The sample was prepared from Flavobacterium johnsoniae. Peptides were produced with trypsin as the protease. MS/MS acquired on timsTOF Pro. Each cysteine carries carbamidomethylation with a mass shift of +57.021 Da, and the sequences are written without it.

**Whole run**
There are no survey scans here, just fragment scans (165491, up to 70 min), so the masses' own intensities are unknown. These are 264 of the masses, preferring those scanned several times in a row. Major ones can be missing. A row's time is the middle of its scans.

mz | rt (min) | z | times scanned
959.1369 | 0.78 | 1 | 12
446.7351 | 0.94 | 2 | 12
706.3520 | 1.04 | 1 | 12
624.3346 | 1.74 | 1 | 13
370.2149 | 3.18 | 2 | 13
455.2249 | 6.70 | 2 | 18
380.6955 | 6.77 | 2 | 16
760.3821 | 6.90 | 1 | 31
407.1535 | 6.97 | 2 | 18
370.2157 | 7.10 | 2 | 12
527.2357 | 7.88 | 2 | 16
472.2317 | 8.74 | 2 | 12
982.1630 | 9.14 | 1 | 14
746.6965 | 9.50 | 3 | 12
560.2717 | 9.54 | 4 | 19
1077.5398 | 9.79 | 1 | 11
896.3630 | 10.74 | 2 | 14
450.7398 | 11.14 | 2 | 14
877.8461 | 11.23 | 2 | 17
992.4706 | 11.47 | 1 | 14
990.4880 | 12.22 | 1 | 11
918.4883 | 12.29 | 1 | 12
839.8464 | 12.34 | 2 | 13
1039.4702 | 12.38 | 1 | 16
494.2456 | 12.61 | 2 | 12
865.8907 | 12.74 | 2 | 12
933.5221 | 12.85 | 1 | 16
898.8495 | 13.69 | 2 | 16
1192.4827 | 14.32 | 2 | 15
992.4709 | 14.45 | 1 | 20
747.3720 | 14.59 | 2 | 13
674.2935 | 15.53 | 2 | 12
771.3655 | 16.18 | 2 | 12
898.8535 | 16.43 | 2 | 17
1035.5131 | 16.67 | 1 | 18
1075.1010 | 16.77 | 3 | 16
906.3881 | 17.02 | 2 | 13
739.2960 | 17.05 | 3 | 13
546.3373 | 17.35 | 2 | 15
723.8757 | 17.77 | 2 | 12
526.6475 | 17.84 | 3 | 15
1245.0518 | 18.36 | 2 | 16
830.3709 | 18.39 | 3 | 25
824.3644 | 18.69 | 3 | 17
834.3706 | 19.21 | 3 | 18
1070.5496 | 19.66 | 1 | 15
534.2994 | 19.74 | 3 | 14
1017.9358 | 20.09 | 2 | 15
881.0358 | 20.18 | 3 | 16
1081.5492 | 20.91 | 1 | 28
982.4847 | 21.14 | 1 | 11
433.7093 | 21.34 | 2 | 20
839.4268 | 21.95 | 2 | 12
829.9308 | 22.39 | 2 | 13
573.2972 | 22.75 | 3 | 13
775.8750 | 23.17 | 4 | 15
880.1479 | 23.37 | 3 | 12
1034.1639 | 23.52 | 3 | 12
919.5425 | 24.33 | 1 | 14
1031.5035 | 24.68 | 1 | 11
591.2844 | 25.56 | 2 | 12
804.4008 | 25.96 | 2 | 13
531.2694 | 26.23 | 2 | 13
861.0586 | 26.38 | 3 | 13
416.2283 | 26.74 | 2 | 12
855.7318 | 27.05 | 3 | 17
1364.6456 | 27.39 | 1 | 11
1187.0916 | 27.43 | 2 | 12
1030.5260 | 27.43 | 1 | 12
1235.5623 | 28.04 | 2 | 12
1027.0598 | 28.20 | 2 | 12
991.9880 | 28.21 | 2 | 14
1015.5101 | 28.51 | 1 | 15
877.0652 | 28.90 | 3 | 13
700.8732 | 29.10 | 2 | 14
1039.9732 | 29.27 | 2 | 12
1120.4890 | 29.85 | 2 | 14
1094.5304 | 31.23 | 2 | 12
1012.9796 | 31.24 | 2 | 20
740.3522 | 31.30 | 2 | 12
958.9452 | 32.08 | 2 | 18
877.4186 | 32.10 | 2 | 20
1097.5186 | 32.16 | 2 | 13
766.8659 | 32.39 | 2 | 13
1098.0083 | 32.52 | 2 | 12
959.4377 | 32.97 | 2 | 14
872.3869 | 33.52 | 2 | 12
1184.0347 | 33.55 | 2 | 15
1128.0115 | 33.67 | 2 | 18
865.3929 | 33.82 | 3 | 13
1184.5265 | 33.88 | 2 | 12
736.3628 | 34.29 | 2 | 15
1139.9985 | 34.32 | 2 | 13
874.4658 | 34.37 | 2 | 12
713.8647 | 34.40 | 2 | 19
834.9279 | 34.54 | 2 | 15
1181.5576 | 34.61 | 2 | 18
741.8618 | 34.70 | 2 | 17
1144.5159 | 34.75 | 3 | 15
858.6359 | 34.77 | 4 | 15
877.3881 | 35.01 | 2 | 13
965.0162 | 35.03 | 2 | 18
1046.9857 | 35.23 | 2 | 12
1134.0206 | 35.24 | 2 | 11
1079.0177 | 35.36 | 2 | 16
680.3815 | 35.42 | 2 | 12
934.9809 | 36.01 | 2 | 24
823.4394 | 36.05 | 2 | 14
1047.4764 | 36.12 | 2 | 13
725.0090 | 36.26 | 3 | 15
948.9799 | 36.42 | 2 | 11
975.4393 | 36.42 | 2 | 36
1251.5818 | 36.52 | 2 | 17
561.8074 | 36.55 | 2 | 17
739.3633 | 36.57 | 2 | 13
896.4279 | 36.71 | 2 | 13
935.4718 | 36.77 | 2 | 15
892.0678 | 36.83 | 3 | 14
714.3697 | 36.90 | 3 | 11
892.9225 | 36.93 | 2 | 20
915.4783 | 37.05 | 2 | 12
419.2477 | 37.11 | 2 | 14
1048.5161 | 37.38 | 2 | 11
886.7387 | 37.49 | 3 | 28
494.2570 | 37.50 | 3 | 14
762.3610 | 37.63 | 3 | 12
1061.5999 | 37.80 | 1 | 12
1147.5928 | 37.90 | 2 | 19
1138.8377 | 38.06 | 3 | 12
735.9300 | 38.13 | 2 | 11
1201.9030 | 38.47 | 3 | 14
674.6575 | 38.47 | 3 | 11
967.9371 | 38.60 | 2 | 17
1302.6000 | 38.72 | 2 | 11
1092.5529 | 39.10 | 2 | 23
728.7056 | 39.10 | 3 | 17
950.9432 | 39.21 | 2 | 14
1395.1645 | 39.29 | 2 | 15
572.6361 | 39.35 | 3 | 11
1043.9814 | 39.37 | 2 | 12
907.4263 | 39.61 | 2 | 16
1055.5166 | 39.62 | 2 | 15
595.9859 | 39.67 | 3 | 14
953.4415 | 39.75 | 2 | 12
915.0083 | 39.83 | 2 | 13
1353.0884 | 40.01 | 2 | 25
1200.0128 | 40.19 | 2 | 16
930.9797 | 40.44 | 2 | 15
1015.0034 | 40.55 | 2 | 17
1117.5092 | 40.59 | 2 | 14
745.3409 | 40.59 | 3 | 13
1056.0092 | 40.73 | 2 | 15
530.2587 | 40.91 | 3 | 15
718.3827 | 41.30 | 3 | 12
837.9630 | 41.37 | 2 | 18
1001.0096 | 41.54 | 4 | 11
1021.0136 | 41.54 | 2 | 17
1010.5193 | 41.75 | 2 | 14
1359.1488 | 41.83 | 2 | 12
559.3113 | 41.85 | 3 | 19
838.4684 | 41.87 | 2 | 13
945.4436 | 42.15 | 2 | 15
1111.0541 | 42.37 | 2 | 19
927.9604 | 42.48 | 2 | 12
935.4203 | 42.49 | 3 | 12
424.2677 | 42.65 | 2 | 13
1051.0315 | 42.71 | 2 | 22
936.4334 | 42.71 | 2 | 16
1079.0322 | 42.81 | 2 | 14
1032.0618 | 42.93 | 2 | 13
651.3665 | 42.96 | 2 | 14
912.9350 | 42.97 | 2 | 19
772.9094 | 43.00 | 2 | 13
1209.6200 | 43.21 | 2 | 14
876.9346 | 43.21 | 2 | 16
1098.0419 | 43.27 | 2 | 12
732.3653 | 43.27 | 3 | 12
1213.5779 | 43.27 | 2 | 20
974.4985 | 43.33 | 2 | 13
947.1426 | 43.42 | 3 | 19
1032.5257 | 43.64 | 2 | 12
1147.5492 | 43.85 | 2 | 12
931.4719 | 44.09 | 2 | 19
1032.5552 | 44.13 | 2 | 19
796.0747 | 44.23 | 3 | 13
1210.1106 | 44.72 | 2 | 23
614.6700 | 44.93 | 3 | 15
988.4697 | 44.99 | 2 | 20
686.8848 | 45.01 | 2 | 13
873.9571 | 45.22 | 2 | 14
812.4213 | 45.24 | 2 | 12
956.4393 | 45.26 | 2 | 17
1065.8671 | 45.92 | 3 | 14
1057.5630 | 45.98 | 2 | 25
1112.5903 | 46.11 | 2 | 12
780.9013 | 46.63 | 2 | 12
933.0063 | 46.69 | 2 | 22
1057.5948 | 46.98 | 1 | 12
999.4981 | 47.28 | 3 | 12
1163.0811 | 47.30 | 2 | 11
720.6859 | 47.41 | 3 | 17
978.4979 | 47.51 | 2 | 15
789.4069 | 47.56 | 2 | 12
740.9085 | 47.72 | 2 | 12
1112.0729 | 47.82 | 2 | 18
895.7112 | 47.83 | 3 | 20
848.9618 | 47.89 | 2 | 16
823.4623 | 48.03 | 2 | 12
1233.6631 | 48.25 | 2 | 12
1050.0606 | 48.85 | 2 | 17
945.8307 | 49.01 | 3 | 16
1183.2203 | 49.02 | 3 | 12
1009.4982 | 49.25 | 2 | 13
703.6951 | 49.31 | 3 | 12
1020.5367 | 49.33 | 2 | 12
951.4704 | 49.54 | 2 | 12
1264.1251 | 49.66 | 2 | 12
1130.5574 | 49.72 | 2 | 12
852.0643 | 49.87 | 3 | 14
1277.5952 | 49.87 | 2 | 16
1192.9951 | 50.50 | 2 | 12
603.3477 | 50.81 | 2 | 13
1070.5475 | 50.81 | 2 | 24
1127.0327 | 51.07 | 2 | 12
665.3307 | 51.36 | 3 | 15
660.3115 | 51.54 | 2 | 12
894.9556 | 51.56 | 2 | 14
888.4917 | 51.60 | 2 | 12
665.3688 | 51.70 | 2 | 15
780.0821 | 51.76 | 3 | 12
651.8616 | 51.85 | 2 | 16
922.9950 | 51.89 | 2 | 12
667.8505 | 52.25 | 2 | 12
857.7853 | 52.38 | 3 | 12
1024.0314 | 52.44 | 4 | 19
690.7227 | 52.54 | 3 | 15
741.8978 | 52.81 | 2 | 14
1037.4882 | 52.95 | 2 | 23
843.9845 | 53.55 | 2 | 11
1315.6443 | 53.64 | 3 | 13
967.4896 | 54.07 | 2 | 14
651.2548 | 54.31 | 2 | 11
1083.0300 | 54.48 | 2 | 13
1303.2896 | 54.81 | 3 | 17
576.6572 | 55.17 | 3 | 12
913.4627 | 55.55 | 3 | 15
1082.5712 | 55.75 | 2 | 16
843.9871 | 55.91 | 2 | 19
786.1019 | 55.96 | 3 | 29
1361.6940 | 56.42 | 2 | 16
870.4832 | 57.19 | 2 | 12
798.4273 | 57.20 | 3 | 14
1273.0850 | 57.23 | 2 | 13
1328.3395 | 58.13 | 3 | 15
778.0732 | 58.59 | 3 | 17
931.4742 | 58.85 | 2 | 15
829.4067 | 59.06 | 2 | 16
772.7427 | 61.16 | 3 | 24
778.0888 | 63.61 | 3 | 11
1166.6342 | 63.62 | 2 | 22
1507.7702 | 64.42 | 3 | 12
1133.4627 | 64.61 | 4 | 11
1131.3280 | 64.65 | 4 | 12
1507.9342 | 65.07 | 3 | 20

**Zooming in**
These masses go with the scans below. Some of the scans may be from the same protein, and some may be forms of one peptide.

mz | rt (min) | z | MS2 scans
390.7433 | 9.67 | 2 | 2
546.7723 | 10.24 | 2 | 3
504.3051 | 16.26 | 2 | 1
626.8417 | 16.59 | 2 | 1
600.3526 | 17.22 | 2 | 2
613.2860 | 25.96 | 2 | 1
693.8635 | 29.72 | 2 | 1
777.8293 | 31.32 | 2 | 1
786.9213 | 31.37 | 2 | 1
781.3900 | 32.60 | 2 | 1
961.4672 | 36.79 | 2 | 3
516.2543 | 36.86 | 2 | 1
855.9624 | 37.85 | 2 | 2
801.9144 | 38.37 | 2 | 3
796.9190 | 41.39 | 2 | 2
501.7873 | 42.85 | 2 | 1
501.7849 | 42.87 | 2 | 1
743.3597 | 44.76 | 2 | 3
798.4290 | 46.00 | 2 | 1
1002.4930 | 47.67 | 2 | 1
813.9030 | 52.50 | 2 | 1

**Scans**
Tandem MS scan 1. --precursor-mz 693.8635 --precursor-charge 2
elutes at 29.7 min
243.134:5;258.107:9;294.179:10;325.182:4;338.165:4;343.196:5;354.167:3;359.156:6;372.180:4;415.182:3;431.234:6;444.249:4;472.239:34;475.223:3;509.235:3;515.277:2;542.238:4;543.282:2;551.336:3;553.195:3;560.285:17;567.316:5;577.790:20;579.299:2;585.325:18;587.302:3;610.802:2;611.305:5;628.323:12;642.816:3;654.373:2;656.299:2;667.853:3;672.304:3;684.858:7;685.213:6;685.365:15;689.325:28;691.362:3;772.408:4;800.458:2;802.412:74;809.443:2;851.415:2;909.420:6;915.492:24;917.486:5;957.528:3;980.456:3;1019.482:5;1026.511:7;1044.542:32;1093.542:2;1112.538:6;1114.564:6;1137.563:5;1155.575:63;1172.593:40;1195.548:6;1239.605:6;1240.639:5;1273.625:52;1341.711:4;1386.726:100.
Putative peptide: ITQEIIEEHFK
Chance of being right: 99%
Protein: Uncharacterized protein (Fjoh_3605, A5FDV1)
Fragment ions: {"internal EI": 243.134, "internal QE": 258.107, "y2": 294.179, "b3-H2O": 325.182, "b3": 343.196, "internal TQE": 359.156, "y3": 431.234, "b4": 472.239, "internal IEEH": 509.235, "y4": 560.285, "b5-H2O": 567.316, "y9-H2O++": 577.790, "b5": 585.325, "y10-H2O++": 628.323, "y5-NH3": 672.304, "parent-H2O++": 684.858, "parent-NH3++": 685.365, "y5": 689.325, "y6": 802.412, "b7-H2O": 809.443, "y7": 915.492, "y8-H2O": 1026.511, "y8": 1044.542, "b9": 1093.542, "y9-NH3": 1155.575, "y9": 1172.593, "b10": 1240.639, "y10": 1273.625, "parent": 1386.726}

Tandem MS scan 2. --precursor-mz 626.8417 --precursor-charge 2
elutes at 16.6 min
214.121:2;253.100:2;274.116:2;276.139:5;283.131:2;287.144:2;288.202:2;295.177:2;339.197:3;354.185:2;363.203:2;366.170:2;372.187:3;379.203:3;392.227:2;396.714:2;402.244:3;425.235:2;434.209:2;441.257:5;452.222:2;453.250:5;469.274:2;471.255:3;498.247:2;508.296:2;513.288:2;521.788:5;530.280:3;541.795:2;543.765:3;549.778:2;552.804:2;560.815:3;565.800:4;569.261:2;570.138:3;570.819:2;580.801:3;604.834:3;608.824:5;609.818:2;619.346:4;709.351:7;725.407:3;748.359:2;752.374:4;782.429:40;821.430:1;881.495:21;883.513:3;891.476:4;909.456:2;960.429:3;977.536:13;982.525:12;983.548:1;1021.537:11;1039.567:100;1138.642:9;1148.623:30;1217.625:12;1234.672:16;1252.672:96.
Putative peptide: NVGTVGVHSNIR
Chance of being right: 99%
Protein: Uncharacterized protein (Fjoh_3605, A5FDV1)
Fragment ions: {"b2": 214.121, "y2": 288.202, "y6++": 363.203, "b4": 372.187, "y3": 402.244, "y8++": 441.257, "internal HSNI": 452.222, "b5-H2O": 453.250, "b5": 471.255, "y11-H2O++": 560.815, "y6": 725.407, "y7": 782.429, "y8": 881.495, "y9": 982.525, "y10-H2O": 1021.537, "y10": 1039.567, "y11": 1138.642, "parent": 1252.672}

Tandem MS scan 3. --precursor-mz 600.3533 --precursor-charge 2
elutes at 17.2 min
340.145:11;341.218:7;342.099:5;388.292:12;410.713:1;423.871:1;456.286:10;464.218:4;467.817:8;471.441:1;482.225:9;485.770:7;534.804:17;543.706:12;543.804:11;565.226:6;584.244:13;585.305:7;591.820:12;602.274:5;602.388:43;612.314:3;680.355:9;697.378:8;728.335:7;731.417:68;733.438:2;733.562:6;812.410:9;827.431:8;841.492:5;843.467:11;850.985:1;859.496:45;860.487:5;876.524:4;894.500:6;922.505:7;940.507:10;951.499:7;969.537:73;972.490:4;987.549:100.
Putative peptide: IVQQEVDKIK
Chance of being right: 99%
Protein: Hydrogenase maturation factor HypA (hypA, A5FD03)
Fragment ions: {"b3": 341.218, "y3": 388.292, "y8-NH3++": 485.770, "y9-H2O++": 534.804, "y9++": 543.804, "y5": 602.388, "b6-NH3": 680.355, "b6": 697.378, "y6": 731.417, "b7": 812.410, "y7-H2O": 841.492, "y7": 859.496, "b8-H2O": 922.505, "b8": 940.507, "y8-H2O": 969.537, "y8": 987.549}

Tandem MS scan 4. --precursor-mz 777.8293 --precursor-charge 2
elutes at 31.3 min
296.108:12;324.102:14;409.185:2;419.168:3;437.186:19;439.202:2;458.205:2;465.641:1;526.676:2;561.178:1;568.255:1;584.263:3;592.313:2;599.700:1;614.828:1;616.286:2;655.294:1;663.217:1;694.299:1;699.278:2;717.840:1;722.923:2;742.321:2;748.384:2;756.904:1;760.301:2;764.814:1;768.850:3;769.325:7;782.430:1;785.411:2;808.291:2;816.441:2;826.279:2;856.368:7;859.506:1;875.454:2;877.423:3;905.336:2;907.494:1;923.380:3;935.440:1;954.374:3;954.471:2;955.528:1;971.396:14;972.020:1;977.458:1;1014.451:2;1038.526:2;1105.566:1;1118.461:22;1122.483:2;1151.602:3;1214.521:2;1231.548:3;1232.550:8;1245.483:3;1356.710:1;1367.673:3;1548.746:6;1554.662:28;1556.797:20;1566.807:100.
Putative peptide: CYLFDNSSEEYK
Chance of being right: 99%
Protein: Predicted ABC-type ATPase (SAMN05444388_12332, A0A1M5W5T4)
Fragment ions: {"a2": 296.108, "b2": 324.102, "a3": 409.185, "b3-H2O": 419.168, "b3": 437.186, "y4": 568.255, "b4": 584.263, "y10++": 616.286, "y5": 655.294, "b5": 699.278, "y6": 742.321, "parent-NH3++": 769.325, "y7": 856.368, "y8-NH3": 954.374, "y8": 971.396, "y9": 1118.461, "y10-NH3": 1214.521, "y10": 1231.548, "b10": 1245.483}

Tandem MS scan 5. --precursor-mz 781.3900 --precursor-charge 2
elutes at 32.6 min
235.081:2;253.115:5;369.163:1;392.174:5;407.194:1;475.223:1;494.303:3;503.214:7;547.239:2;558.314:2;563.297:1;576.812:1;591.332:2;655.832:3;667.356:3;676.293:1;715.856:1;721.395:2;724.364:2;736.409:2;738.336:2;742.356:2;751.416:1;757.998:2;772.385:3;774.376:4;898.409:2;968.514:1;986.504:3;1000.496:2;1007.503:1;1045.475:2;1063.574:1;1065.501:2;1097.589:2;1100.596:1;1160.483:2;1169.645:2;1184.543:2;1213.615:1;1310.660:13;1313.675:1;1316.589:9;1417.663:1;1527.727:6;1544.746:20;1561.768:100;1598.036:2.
Putative peptide: NHPTIDYGFVGDVK
Chance of being right: 99%
Protein: Acetylglutamate kinase (argB, A5FEC1)
Fragment ions: {"b2-NH3": 235.081, "b5": 563.297, "y12++": 655.832, "y13-NH3++": 715.856, "y7": 721.395, "y13++": 724.364, "parent-H2O++": 772.385, "b8": 898.409, "b9": 1045.475, "b11-NH3": 1184.543, "y11": 1213.615, "y12": 1310.660, "b12": 1316.589, "parent": 1561.768}

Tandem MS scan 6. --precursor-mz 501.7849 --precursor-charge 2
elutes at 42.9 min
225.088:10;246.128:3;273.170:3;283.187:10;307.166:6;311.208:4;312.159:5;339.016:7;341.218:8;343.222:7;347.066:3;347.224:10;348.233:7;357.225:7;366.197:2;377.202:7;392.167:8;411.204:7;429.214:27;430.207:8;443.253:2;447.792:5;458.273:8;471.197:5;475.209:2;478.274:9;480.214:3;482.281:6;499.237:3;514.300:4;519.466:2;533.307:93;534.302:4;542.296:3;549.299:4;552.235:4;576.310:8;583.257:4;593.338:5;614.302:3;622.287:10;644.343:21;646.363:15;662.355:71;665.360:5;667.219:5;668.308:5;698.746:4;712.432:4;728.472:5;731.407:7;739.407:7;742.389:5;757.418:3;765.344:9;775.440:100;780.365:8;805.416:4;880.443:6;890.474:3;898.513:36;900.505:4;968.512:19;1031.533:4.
Putative peptide: NLIEWISK
Chance of being right: 95%
Protein: Uncharacterized protein (Fjoh_3605, A5FDV1)
Fragment ions: {"b3": 341.218, "y3": 347.224, "internal IEW-H2O": 411.204, "internal IEW": 429.214, "y4": 533.307, "internal LIEW": 542.296, "y5-H2O": 644.343, "y5": 662.355, "y6-H2O": 757.418, "y6": 775.440}

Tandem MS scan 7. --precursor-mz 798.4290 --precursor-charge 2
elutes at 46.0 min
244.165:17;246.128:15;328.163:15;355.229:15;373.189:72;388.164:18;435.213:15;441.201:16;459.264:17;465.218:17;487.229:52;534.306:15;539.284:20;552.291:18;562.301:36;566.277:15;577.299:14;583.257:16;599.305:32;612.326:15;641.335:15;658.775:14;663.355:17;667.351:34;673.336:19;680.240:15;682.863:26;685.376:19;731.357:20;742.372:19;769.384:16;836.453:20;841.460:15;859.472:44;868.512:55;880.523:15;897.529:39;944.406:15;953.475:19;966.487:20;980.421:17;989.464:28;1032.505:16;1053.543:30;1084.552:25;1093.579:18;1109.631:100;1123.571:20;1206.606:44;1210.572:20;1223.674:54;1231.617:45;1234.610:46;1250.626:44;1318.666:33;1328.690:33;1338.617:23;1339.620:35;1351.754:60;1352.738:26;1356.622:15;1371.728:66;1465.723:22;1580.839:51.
Putative peptide: MLQNPDVLHTTITL
Chance of being right: 90%
Protein: Acetylglutamate kinase (argB, A5FEC1)
Fragment ions: {"b3": 373.189, "b4": 487.229, "b5-H2O": 566.277, "y11++": 612.326, "y12-H2O++": 667.351, "b12-H2O++": 673.336, "y6": 685.376, "y8": 897.529, "y10": 1109.631, "y11-NH3": 1206.606, "y11": 1223.674, "b11": 1250.626}

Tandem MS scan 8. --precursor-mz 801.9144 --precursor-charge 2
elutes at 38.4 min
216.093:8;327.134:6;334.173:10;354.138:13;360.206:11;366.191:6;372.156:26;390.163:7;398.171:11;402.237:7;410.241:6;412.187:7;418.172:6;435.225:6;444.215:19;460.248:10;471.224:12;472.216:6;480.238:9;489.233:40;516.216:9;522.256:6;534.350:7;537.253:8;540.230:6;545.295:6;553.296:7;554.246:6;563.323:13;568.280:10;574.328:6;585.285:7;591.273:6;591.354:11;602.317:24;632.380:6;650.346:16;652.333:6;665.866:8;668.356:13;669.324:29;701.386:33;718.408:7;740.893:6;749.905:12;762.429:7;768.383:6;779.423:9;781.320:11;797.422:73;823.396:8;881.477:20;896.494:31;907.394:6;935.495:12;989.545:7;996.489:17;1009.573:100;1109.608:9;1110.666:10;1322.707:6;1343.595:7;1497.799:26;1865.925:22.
Putative peptide: AQLFFDYADSGLKK
Chance of being right: 90%
Protein: 9-O-acetylesterase (BKM63_20500, A0A1J7CFL0)
Fragment ions: {"b4": 460.248, "y7-NH3": 701.386, "y7": 718.408, "y8": 881.477, "y9": 996.489}

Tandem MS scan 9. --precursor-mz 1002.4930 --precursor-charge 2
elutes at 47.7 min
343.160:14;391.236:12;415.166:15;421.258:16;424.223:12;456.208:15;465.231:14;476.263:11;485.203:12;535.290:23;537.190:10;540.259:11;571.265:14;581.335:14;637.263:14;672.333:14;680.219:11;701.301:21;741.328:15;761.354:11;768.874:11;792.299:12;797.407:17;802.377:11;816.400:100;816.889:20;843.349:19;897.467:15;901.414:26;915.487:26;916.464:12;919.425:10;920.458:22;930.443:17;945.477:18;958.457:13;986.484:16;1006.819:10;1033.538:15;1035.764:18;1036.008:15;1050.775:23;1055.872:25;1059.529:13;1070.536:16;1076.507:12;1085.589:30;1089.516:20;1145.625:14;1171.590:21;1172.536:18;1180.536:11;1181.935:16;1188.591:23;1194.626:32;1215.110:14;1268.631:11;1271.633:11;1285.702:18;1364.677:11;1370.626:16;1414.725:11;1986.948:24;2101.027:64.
Putative peptide: SATEMAQSIGLVPQMIDGR
Chance of being right: 60%
Protein: Acetylglutamate kinase (argB, A5FEC1), if the peptide is right
Fragment ions: {"b7-H2O": 701.301, "y7": 816.400, "y8-H2O": 897.467, "b9-H2O": 901.414, "y8": 915.487, "b9": 919.425, "y10": 1085.589, "b11": 1089.516, "b12-NH3": 1171.590, "b12": 1188.591, "b13-NH3": 1268.631, "y12": 1285.702}

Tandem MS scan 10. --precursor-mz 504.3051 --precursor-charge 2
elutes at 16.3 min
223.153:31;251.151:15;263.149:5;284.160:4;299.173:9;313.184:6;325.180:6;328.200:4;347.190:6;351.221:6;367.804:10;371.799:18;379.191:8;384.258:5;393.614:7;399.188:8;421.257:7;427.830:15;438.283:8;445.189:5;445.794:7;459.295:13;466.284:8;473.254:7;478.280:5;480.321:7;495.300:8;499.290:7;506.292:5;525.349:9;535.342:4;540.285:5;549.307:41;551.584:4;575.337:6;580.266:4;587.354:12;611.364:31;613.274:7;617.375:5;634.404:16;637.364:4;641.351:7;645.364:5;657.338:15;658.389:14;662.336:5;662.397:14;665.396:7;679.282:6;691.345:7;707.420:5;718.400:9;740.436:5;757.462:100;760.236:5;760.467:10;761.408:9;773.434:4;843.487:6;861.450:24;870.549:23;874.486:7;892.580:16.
Putative peptide: HIVAQLQAK
Chance of being right: 99%
Protein: Acetylglutamate kinase (argB, A5FEC1)
Fragment ions: {"a2": 223.153, "b2": 251.151, "internal VAQ": 299.173, "y3-H2O": 328.200, "b4": 421.257, "y4": 459.295, "parent-H2O++": 495.300, "b5": 549.307, "y5": 587.354, "a6": 634.404, "b6-NH3": 645.364, "y6": 658.389, "b6": 662.397, "y7-NH3": 740.436, "y7": 757.462, "b7-NH3": 773.434, "b8-H2O": 843.487, "y8": 870.549}

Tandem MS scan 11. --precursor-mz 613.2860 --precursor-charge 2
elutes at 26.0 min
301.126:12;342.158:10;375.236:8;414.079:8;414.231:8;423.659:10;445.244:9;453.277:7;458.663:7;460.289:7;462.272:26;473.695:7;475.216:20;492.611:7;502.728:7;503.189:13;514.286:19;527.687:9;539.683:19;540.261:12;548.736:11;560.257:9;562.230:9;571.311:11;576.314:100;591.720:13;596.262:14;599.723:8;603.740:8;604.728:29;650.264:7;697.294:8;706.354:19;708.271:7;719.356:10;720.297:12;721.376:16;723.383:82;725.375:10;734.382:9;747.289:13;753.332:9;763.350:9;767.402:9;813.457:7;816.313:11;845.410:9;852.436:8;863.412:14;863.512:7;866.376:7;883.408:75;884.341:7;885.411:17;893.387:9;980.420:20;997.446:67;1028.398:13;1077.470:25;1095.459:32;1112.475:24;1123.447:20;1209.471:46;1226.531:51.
Putative peptide: LDNCFNSLSR
Chance of being right: 99%
Protein: Acetylglutamate kinase (argB, A5FEC1)
Fragment ions: {"y3": 375.236, "y4-NH3": 445.244, "y4": 462.272, "b4": 503.189, "y5": 576.314, "b5": 650.264, "y6-NH3": 706.354, "y6": 723.383, "b6-NH3": 747.289, "y7-NH3": 866.376, "y7": 883.408, "y8-NH3": 980.420, "y8": 997.446, "y9-NH3": 1095.459, "y9": 1112.475}

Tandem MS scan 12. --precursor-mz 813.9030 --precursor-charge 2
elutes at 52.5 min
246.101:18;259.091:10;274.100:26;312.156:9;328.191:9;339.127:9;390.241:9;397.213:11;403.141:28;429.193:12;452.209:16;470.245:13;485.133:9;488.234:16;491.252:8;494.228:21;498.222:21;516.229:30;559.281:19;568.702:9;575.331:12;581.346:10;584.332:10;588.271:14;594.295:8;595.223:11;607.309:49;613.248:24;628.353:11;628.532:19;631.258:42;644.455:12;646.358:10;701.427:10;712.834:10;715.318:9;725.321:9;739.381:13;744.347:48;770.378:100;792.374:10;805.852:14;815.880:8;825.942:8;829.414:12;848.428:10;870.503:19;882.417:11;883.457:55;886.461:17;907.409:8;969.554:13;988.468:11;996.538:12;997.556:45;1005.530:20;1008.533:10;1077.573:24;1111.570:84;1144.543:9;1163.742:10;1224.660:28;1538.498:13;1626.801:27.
Putative peptide: SGEEIDLLYLMDTK
Chance of being right: 99%
Protein: Uncharacterized protein (Fjoh_3605, A5FDV1)
Fragment ions: {"internal EE": 259.091, "b3": 274.100, "internal LLY": 390.241, "b4": 403.141, "a5": 488.234, "y4": 494.228, "b5-H2O": 498.222, "b5": 516.229, "y5": 607.309, "b6-H2O": 613.248, "b6": 631.258, "b7": 744.347, "y6": 770.378, "y7": 883.457, "y8": 996.538, "y9": 1111.570, "y10": 1224.660, "parent": 1626.801}

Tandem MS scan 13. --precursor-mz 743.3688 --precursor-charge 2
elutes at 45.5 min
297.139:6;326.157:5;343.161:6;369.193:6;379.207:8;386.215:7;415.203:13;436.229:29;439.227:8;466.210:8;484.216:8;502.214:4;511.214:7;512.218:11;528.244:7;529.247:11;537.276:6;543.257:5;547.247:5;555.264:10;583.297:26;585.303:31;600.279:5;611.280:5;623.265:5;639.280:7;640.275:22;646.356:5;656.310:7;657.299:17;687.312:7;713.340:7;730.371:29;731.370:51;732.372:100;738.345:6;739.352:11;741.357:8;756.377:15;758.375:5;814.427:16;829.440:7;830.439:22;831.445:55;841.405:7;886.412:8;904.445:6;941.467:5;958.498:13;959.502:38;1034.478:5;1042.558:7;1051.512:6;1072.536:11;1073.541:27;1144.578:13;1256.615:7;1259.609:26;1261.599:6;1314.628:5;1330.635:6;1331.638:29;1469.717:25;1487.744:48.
Putative peptide: unidentified
Part of the spectrum fits: GVADANQVFFGFGR, charge 2, m/z 742.87; its peaks: b4 343.161, y3 379.207, y4 436.229, b6 528.244, y5 583.297, y6 730.371, y7 829.440

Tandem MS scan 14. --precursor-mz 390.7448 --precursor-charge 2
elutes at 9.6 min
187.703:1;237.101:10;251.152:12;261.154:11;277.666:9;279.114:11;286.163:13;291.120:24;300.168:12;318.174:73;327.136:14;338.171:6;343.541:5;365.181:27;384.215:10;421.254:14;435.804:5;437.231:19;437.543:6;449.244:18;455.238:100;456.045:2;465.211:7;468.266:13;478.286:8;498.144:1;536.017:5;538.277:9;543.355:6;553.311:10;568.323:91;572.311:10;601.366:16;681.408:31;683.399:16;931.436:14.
Putative peptide: VLIHGGGK
Chance of being right: 90%
Protein: Acetylglutamate kinase (argB, A5FEC1)
Fragment ions: {"internal IH": 251.152, "y3": 261.154, "y4-H2O": 300.168, "y5": 455.238, "y6": 568.323, "y7": 681.408}

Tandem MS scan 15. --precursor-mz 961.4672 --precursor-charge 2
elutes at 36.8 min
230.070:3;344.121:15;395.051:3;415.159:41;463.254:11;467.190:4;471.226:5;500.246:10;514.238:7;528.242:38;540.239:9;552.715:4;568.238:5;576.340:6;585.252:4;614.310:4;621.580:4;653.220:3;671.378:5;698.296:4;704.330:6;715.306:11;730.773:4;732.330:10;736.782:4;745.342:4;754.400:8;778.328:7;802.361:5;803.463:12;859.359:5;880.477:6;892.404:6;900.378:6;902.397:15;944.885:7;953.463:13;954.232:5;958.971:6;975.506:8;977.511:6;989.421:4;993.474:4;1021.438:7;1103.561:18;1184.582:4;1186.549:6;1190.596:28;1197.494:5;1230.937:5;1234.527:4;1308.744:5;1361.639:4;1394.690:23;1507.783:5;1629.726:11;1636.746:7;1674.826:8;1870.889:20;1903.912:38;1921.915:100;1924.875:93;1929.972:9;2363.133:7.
Putative peptide: DNNAIGFSGADGNLIQSTK
Chance of being right: 99%
Protein: Acetylglutamate kinase (argB, A5FEC1)
Fragment ions: {"b3": 344.121, "b4": 415.159, "y4": 463.254, "a5": 500.246, "b5": 528.242, "b6-NH3": 568.238, "y5": 576.340, "b6": 585.252, "b7-NH3": 715.306, "b7": 732.330, "y15++": 754.400, "y7": 803.463, "b9-NH3": 859.359, "y9": 975.506, "y11": 1103.561, "y12": 1190.596, "y14": 1394.690, "y15": 1507.783, "y17-H2O": 1674.826, "parent": 1921.915}

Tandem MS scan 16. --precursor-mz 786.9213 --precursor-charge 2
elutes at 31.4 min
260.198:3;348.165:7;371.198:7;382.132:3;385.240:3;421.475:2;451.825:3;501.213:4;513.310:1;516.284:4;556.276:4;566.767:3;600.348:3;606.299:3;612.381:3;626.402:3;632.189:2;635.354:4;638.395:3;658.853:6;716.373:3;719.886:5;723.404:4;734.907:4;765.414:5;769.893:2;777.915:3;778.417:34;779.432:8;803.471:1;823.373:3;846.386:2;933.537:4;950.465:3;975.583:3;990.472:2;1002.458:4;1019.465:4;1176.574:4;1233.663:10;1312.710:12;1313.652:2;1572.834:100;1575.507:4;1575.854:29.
Putative peptide: no peptide assigned

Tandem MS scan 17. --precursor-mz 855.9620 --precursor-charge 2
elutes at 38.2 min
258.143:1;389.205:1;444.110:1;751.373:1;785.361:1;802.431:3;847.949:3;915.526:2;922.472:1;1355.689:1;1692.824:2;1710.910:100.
Putative peptide: KYNSGVFLNADLIEK
Chance of being right: 60%
Protein: Predicted ABC-type ATPase (SAMN05444388_12332, A0A1M5W5T4), if the peptide is right
Fragment ions: {"y2-H2O": 258.143, "y7": 802.431, "y8": 915.526, "parent": 1710.910}

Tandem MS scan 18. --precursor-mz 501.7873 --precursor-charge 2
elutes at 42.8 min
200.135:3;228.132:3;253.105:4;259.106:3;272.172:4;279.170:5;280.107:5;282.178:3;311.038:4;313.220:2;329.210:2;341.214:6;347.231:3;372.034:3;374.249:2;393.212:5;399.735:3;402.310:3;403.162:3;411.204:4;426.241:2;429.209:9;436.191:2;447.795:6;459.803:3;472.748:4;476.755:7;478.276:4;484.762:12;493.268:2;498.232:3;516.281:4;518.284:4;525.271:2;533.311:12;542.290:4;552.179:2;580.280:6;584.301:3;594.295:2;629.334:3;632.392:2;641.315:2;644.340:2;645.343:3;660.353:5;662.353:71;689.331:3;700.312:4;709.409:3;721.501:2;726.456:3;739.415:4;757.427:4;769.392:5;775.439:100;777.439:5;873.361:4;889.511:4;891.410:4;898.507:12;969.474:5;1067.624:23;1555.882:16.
Same precursor as scan 6 and at about the same time. Recurring here: scan 6's y3, y4, y5 and y6.
Putative peptide: NLIEWISK
Chance of being right: 99%
Protein: Uncharacterized protein (Fjoh_3605, A5FDV1)
Fragment ions: {"b2": 228.132, "y3": 347.231, "parent-NH3++": 493.268, "y4-NH3": 516.281, "y4": 533.311, "y5-H2O": 644.340, "y5": 662.353, "y6-H2O": 757.427, "y6": 775.439}

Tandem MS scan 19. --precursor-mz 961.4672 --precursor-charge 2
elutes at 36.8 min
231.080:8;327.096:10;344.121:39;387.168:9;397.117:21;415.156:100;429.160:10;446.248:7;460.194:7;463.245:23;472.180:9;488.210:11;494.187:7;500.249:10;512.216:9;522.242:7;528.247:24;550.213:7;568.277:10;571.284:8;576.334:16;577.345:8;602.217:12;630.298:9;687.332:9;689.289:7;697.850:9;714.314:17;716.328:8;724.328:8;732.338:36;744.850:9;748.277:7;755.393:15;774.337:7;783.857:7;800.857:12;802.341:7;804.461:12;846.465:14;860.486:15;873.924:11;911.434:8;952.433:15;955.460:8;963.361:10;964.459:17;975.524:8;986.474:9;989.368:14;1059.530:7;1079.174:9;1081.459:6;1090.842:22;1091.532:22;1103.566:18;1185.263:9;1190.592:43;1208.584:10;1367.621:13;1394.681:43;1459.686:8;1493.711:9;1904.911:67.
Same precursor as scan 15 and at about the same time. Shared peaks include scan 15's b5, b7, y4, y5, y9, y11, y12 and y14.
Putative peptide: DNNAIGFSGADGNLIQSTK
Chance of being right: 99%
Protein: Acetylglutamate kinase (argB, A5FEC1)
Fragment ions: {"b3-NH3": 327.096, "b3": 344.121, "b4": 415.156, "y4": 463.245, "a5": 500.249, "b5": 528.247, "y5": 576.334, "y14++": 697.850, "b7-H2O": 714.314, "b7": 732.338, "b8-NH3": 802.341, "y8": 860.486, "y9": 975.524, "y11": 1103.566, "y12": 1190.592, "y14": 1394.681, "b15": 1459.686}

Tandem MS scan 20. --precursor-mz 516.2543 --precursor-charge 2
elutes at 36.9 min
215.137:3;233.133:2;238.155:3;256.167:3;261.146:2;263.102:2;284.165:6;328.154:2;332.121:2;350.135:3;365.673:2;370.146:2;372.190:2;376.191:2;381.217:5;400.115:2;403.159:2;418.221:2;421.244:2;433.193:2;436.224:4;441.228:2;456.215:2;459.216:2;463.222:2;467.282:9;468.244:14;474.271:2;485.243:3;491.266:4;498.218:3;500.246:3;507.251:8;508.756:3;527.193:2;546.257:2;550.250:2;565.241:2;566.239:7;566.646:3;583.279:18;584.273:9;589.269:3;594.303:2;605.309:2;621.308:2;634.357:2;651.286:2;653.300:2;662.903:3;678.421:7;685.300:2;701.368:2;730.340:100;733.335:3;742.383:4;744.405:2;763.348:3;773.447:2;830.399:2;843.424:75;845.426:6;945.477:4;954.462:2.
Putative peptide: STLFDSFSK
Chance of being right: 99%
Protein: Predicted ABC-type ATPase (SAMN05444388_12332, A0A1M5W5T4)
Fragment ions: {"internal TL": 215.137, "internal FD": 263.102, "b3-H2O": 284.165, "internal FDS-H2O": 332.121, "internal FDS": 350.135, "y6++": 365.673, "y3": 381.217, "internal LFDS": 463.222, "y4": 468.244, "parent-H2O++": 507.251, "b5-H2O": 546.257, "y5-NH3": 566.239, "y5": 583.279, "y6": 730.340, "y7": 843.424}

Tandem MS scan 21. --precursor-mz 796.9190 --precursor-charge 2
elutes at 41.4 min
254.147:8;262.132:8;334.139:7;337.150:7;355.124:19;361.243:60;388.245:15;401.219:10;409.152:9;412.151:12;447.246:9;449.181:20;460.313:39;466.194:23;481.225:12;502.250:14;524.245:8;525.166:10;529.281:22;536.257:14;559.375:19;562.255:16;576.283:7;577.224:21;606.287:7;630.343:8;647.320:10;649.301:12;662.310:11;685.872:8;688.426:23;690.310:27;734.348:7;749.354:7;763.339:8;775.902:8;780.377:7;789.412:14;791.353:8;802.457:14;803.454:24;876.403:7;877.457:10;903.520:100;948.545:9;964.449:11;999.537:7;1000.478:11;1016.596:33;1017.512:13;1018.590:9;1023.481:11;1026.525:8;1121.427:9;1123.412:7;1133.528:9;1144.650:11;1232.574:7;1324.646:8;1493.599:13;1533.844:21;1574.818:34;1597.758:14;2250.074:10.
Putative peptide: GFEDQLTNEVVTIK
Chance of being right: 99%
Protein: Uncharacterized protein (Fjoh_3605, A5FDV1)
Fragment ions: {"b3": 334.139, "y3": 361.243, "y4": 460.313, "y5": 559.375, "b5": 577.224, "y11++": 630.343, "a6": 662.310, "y12-H2O++": 685.872, "y6": 688.426, "b6": 690.310, "b7": 791.353, "y7": 802.457, "y8": 903.520, "y9": 1016.596, "y10": 1144.650, "b11": 1232.574}

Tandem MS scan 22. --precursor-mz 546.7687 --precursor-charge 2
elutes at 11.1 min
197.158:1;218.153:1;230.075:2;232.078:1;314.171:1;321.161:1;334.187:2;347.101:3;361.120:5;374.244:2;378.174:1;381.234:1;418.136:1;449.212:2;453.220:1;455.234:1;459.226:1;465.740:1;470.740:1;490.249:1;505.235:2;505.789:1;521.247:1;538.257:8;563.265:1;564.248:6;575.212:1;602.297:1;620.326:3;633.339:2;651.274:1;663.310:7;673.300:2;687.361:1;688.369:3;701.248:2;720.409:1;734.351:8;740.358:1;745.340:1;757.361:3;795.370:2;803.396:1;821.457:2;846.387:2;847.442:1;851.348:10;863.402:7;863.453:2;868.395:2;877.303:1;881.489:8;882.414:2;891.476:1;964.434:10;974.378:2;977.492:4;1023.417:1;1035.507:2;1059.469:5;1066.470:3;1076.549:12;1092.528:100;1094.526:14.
Putative peptide: none found
Part of the spectrum fits: ACEAVDACAK, charge 2, m/z 547.74; its peaks: b3 361.120, y5 564.248, y6 663.310, y7 734.351, y9 1023.417

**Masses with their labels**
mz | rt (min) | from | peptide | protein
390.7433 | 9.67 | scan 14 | VLIHGGGK | argB
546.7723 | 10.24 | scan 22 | not assigned | -
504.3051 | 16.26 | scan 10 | HIVAQLQAK | argB
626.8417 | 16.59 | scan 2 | NVGTVGVHSNIR | Uncharacterized protein (A5FDV1)
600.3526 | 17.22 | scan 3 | IVQQEVDKIK | hypA
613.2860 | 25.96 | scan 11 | LDNCFNSLSR | argB
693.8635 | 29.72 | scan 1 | ITQEIIEEHFK | Uncharacterized protein (A5FDV1)
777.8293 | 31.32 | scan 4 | CYLFDNSSEEYK | Predicted ABC-type ATPase (A0A1M5W5T4)
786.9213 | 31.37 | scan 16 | not assigned | -
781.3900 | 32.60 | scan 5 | NHPTIDYGFVGDVK | argB
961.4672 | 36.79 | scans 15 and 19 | DNNAIGFSGADGNLIQSTK | argB
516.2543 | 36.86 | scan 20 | STLFDSFSK | Predicted ABC-type ATPase (A0A1M5W5T4)
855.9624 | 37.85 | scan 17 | KYNSGVFLNADLIEK (uncertain) | Predicted ABC-type ATPase (A0A1M5W5T4), if the peptide is right
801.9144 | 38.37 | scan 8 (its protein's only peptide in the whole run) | AQLFFDYADSGLKK | 9-O-acetylesterase (A0A1J7CFL0) (rests on one peptide)
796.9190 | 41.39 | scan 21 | GFEDQLTNEVVTIK | Uncharacterized protein (A5FDV1)
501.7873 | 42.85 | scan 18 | NLIEWISK | Uncharacterized protein (A5FDV1)
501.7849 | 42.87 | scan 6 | NLIEWISK | Uncharacterized protein (A5FDV1)
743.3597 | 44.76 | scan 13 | not assigned | -
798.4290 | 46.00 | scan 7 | MLQNPDVLHTTITL | argB
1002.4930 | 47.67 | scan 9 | SATEMAQSIGLVPQMIDGR (uncertain) | argB, if the peptide is right
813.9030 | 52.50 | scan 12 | SGEEIDLLYLMDTK | Uncharacterized protein (A5FDV1)

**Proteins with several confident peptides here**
- Scans 1, 2, 6, 12, 18 and 21: 5 peptides of Uncharacterized protein (Fjoh_3605, A5FDV1). These scans cover residues 39-64, 123-130, 269-282 and 344-354 of its 380 residues.
- Scans 4 and 20: 2 peptides of Predicted ABC-type ATPase (SAMN05444388_12332, A0A1M5W5T4). These scans cover residues 18-26 and 204-215 of its 247 residues. Scan 17 may belong here too.
- Scans 5, 7, 10, 11, 14, 15 and 19: 6 peptides of Acetylglutamate kinase (argB, A5FEC1). These scans cover residues 34-41, 82-109, 111-124, 223-232 and 244-257 of its 257 residues. Scan 9 may belong here too.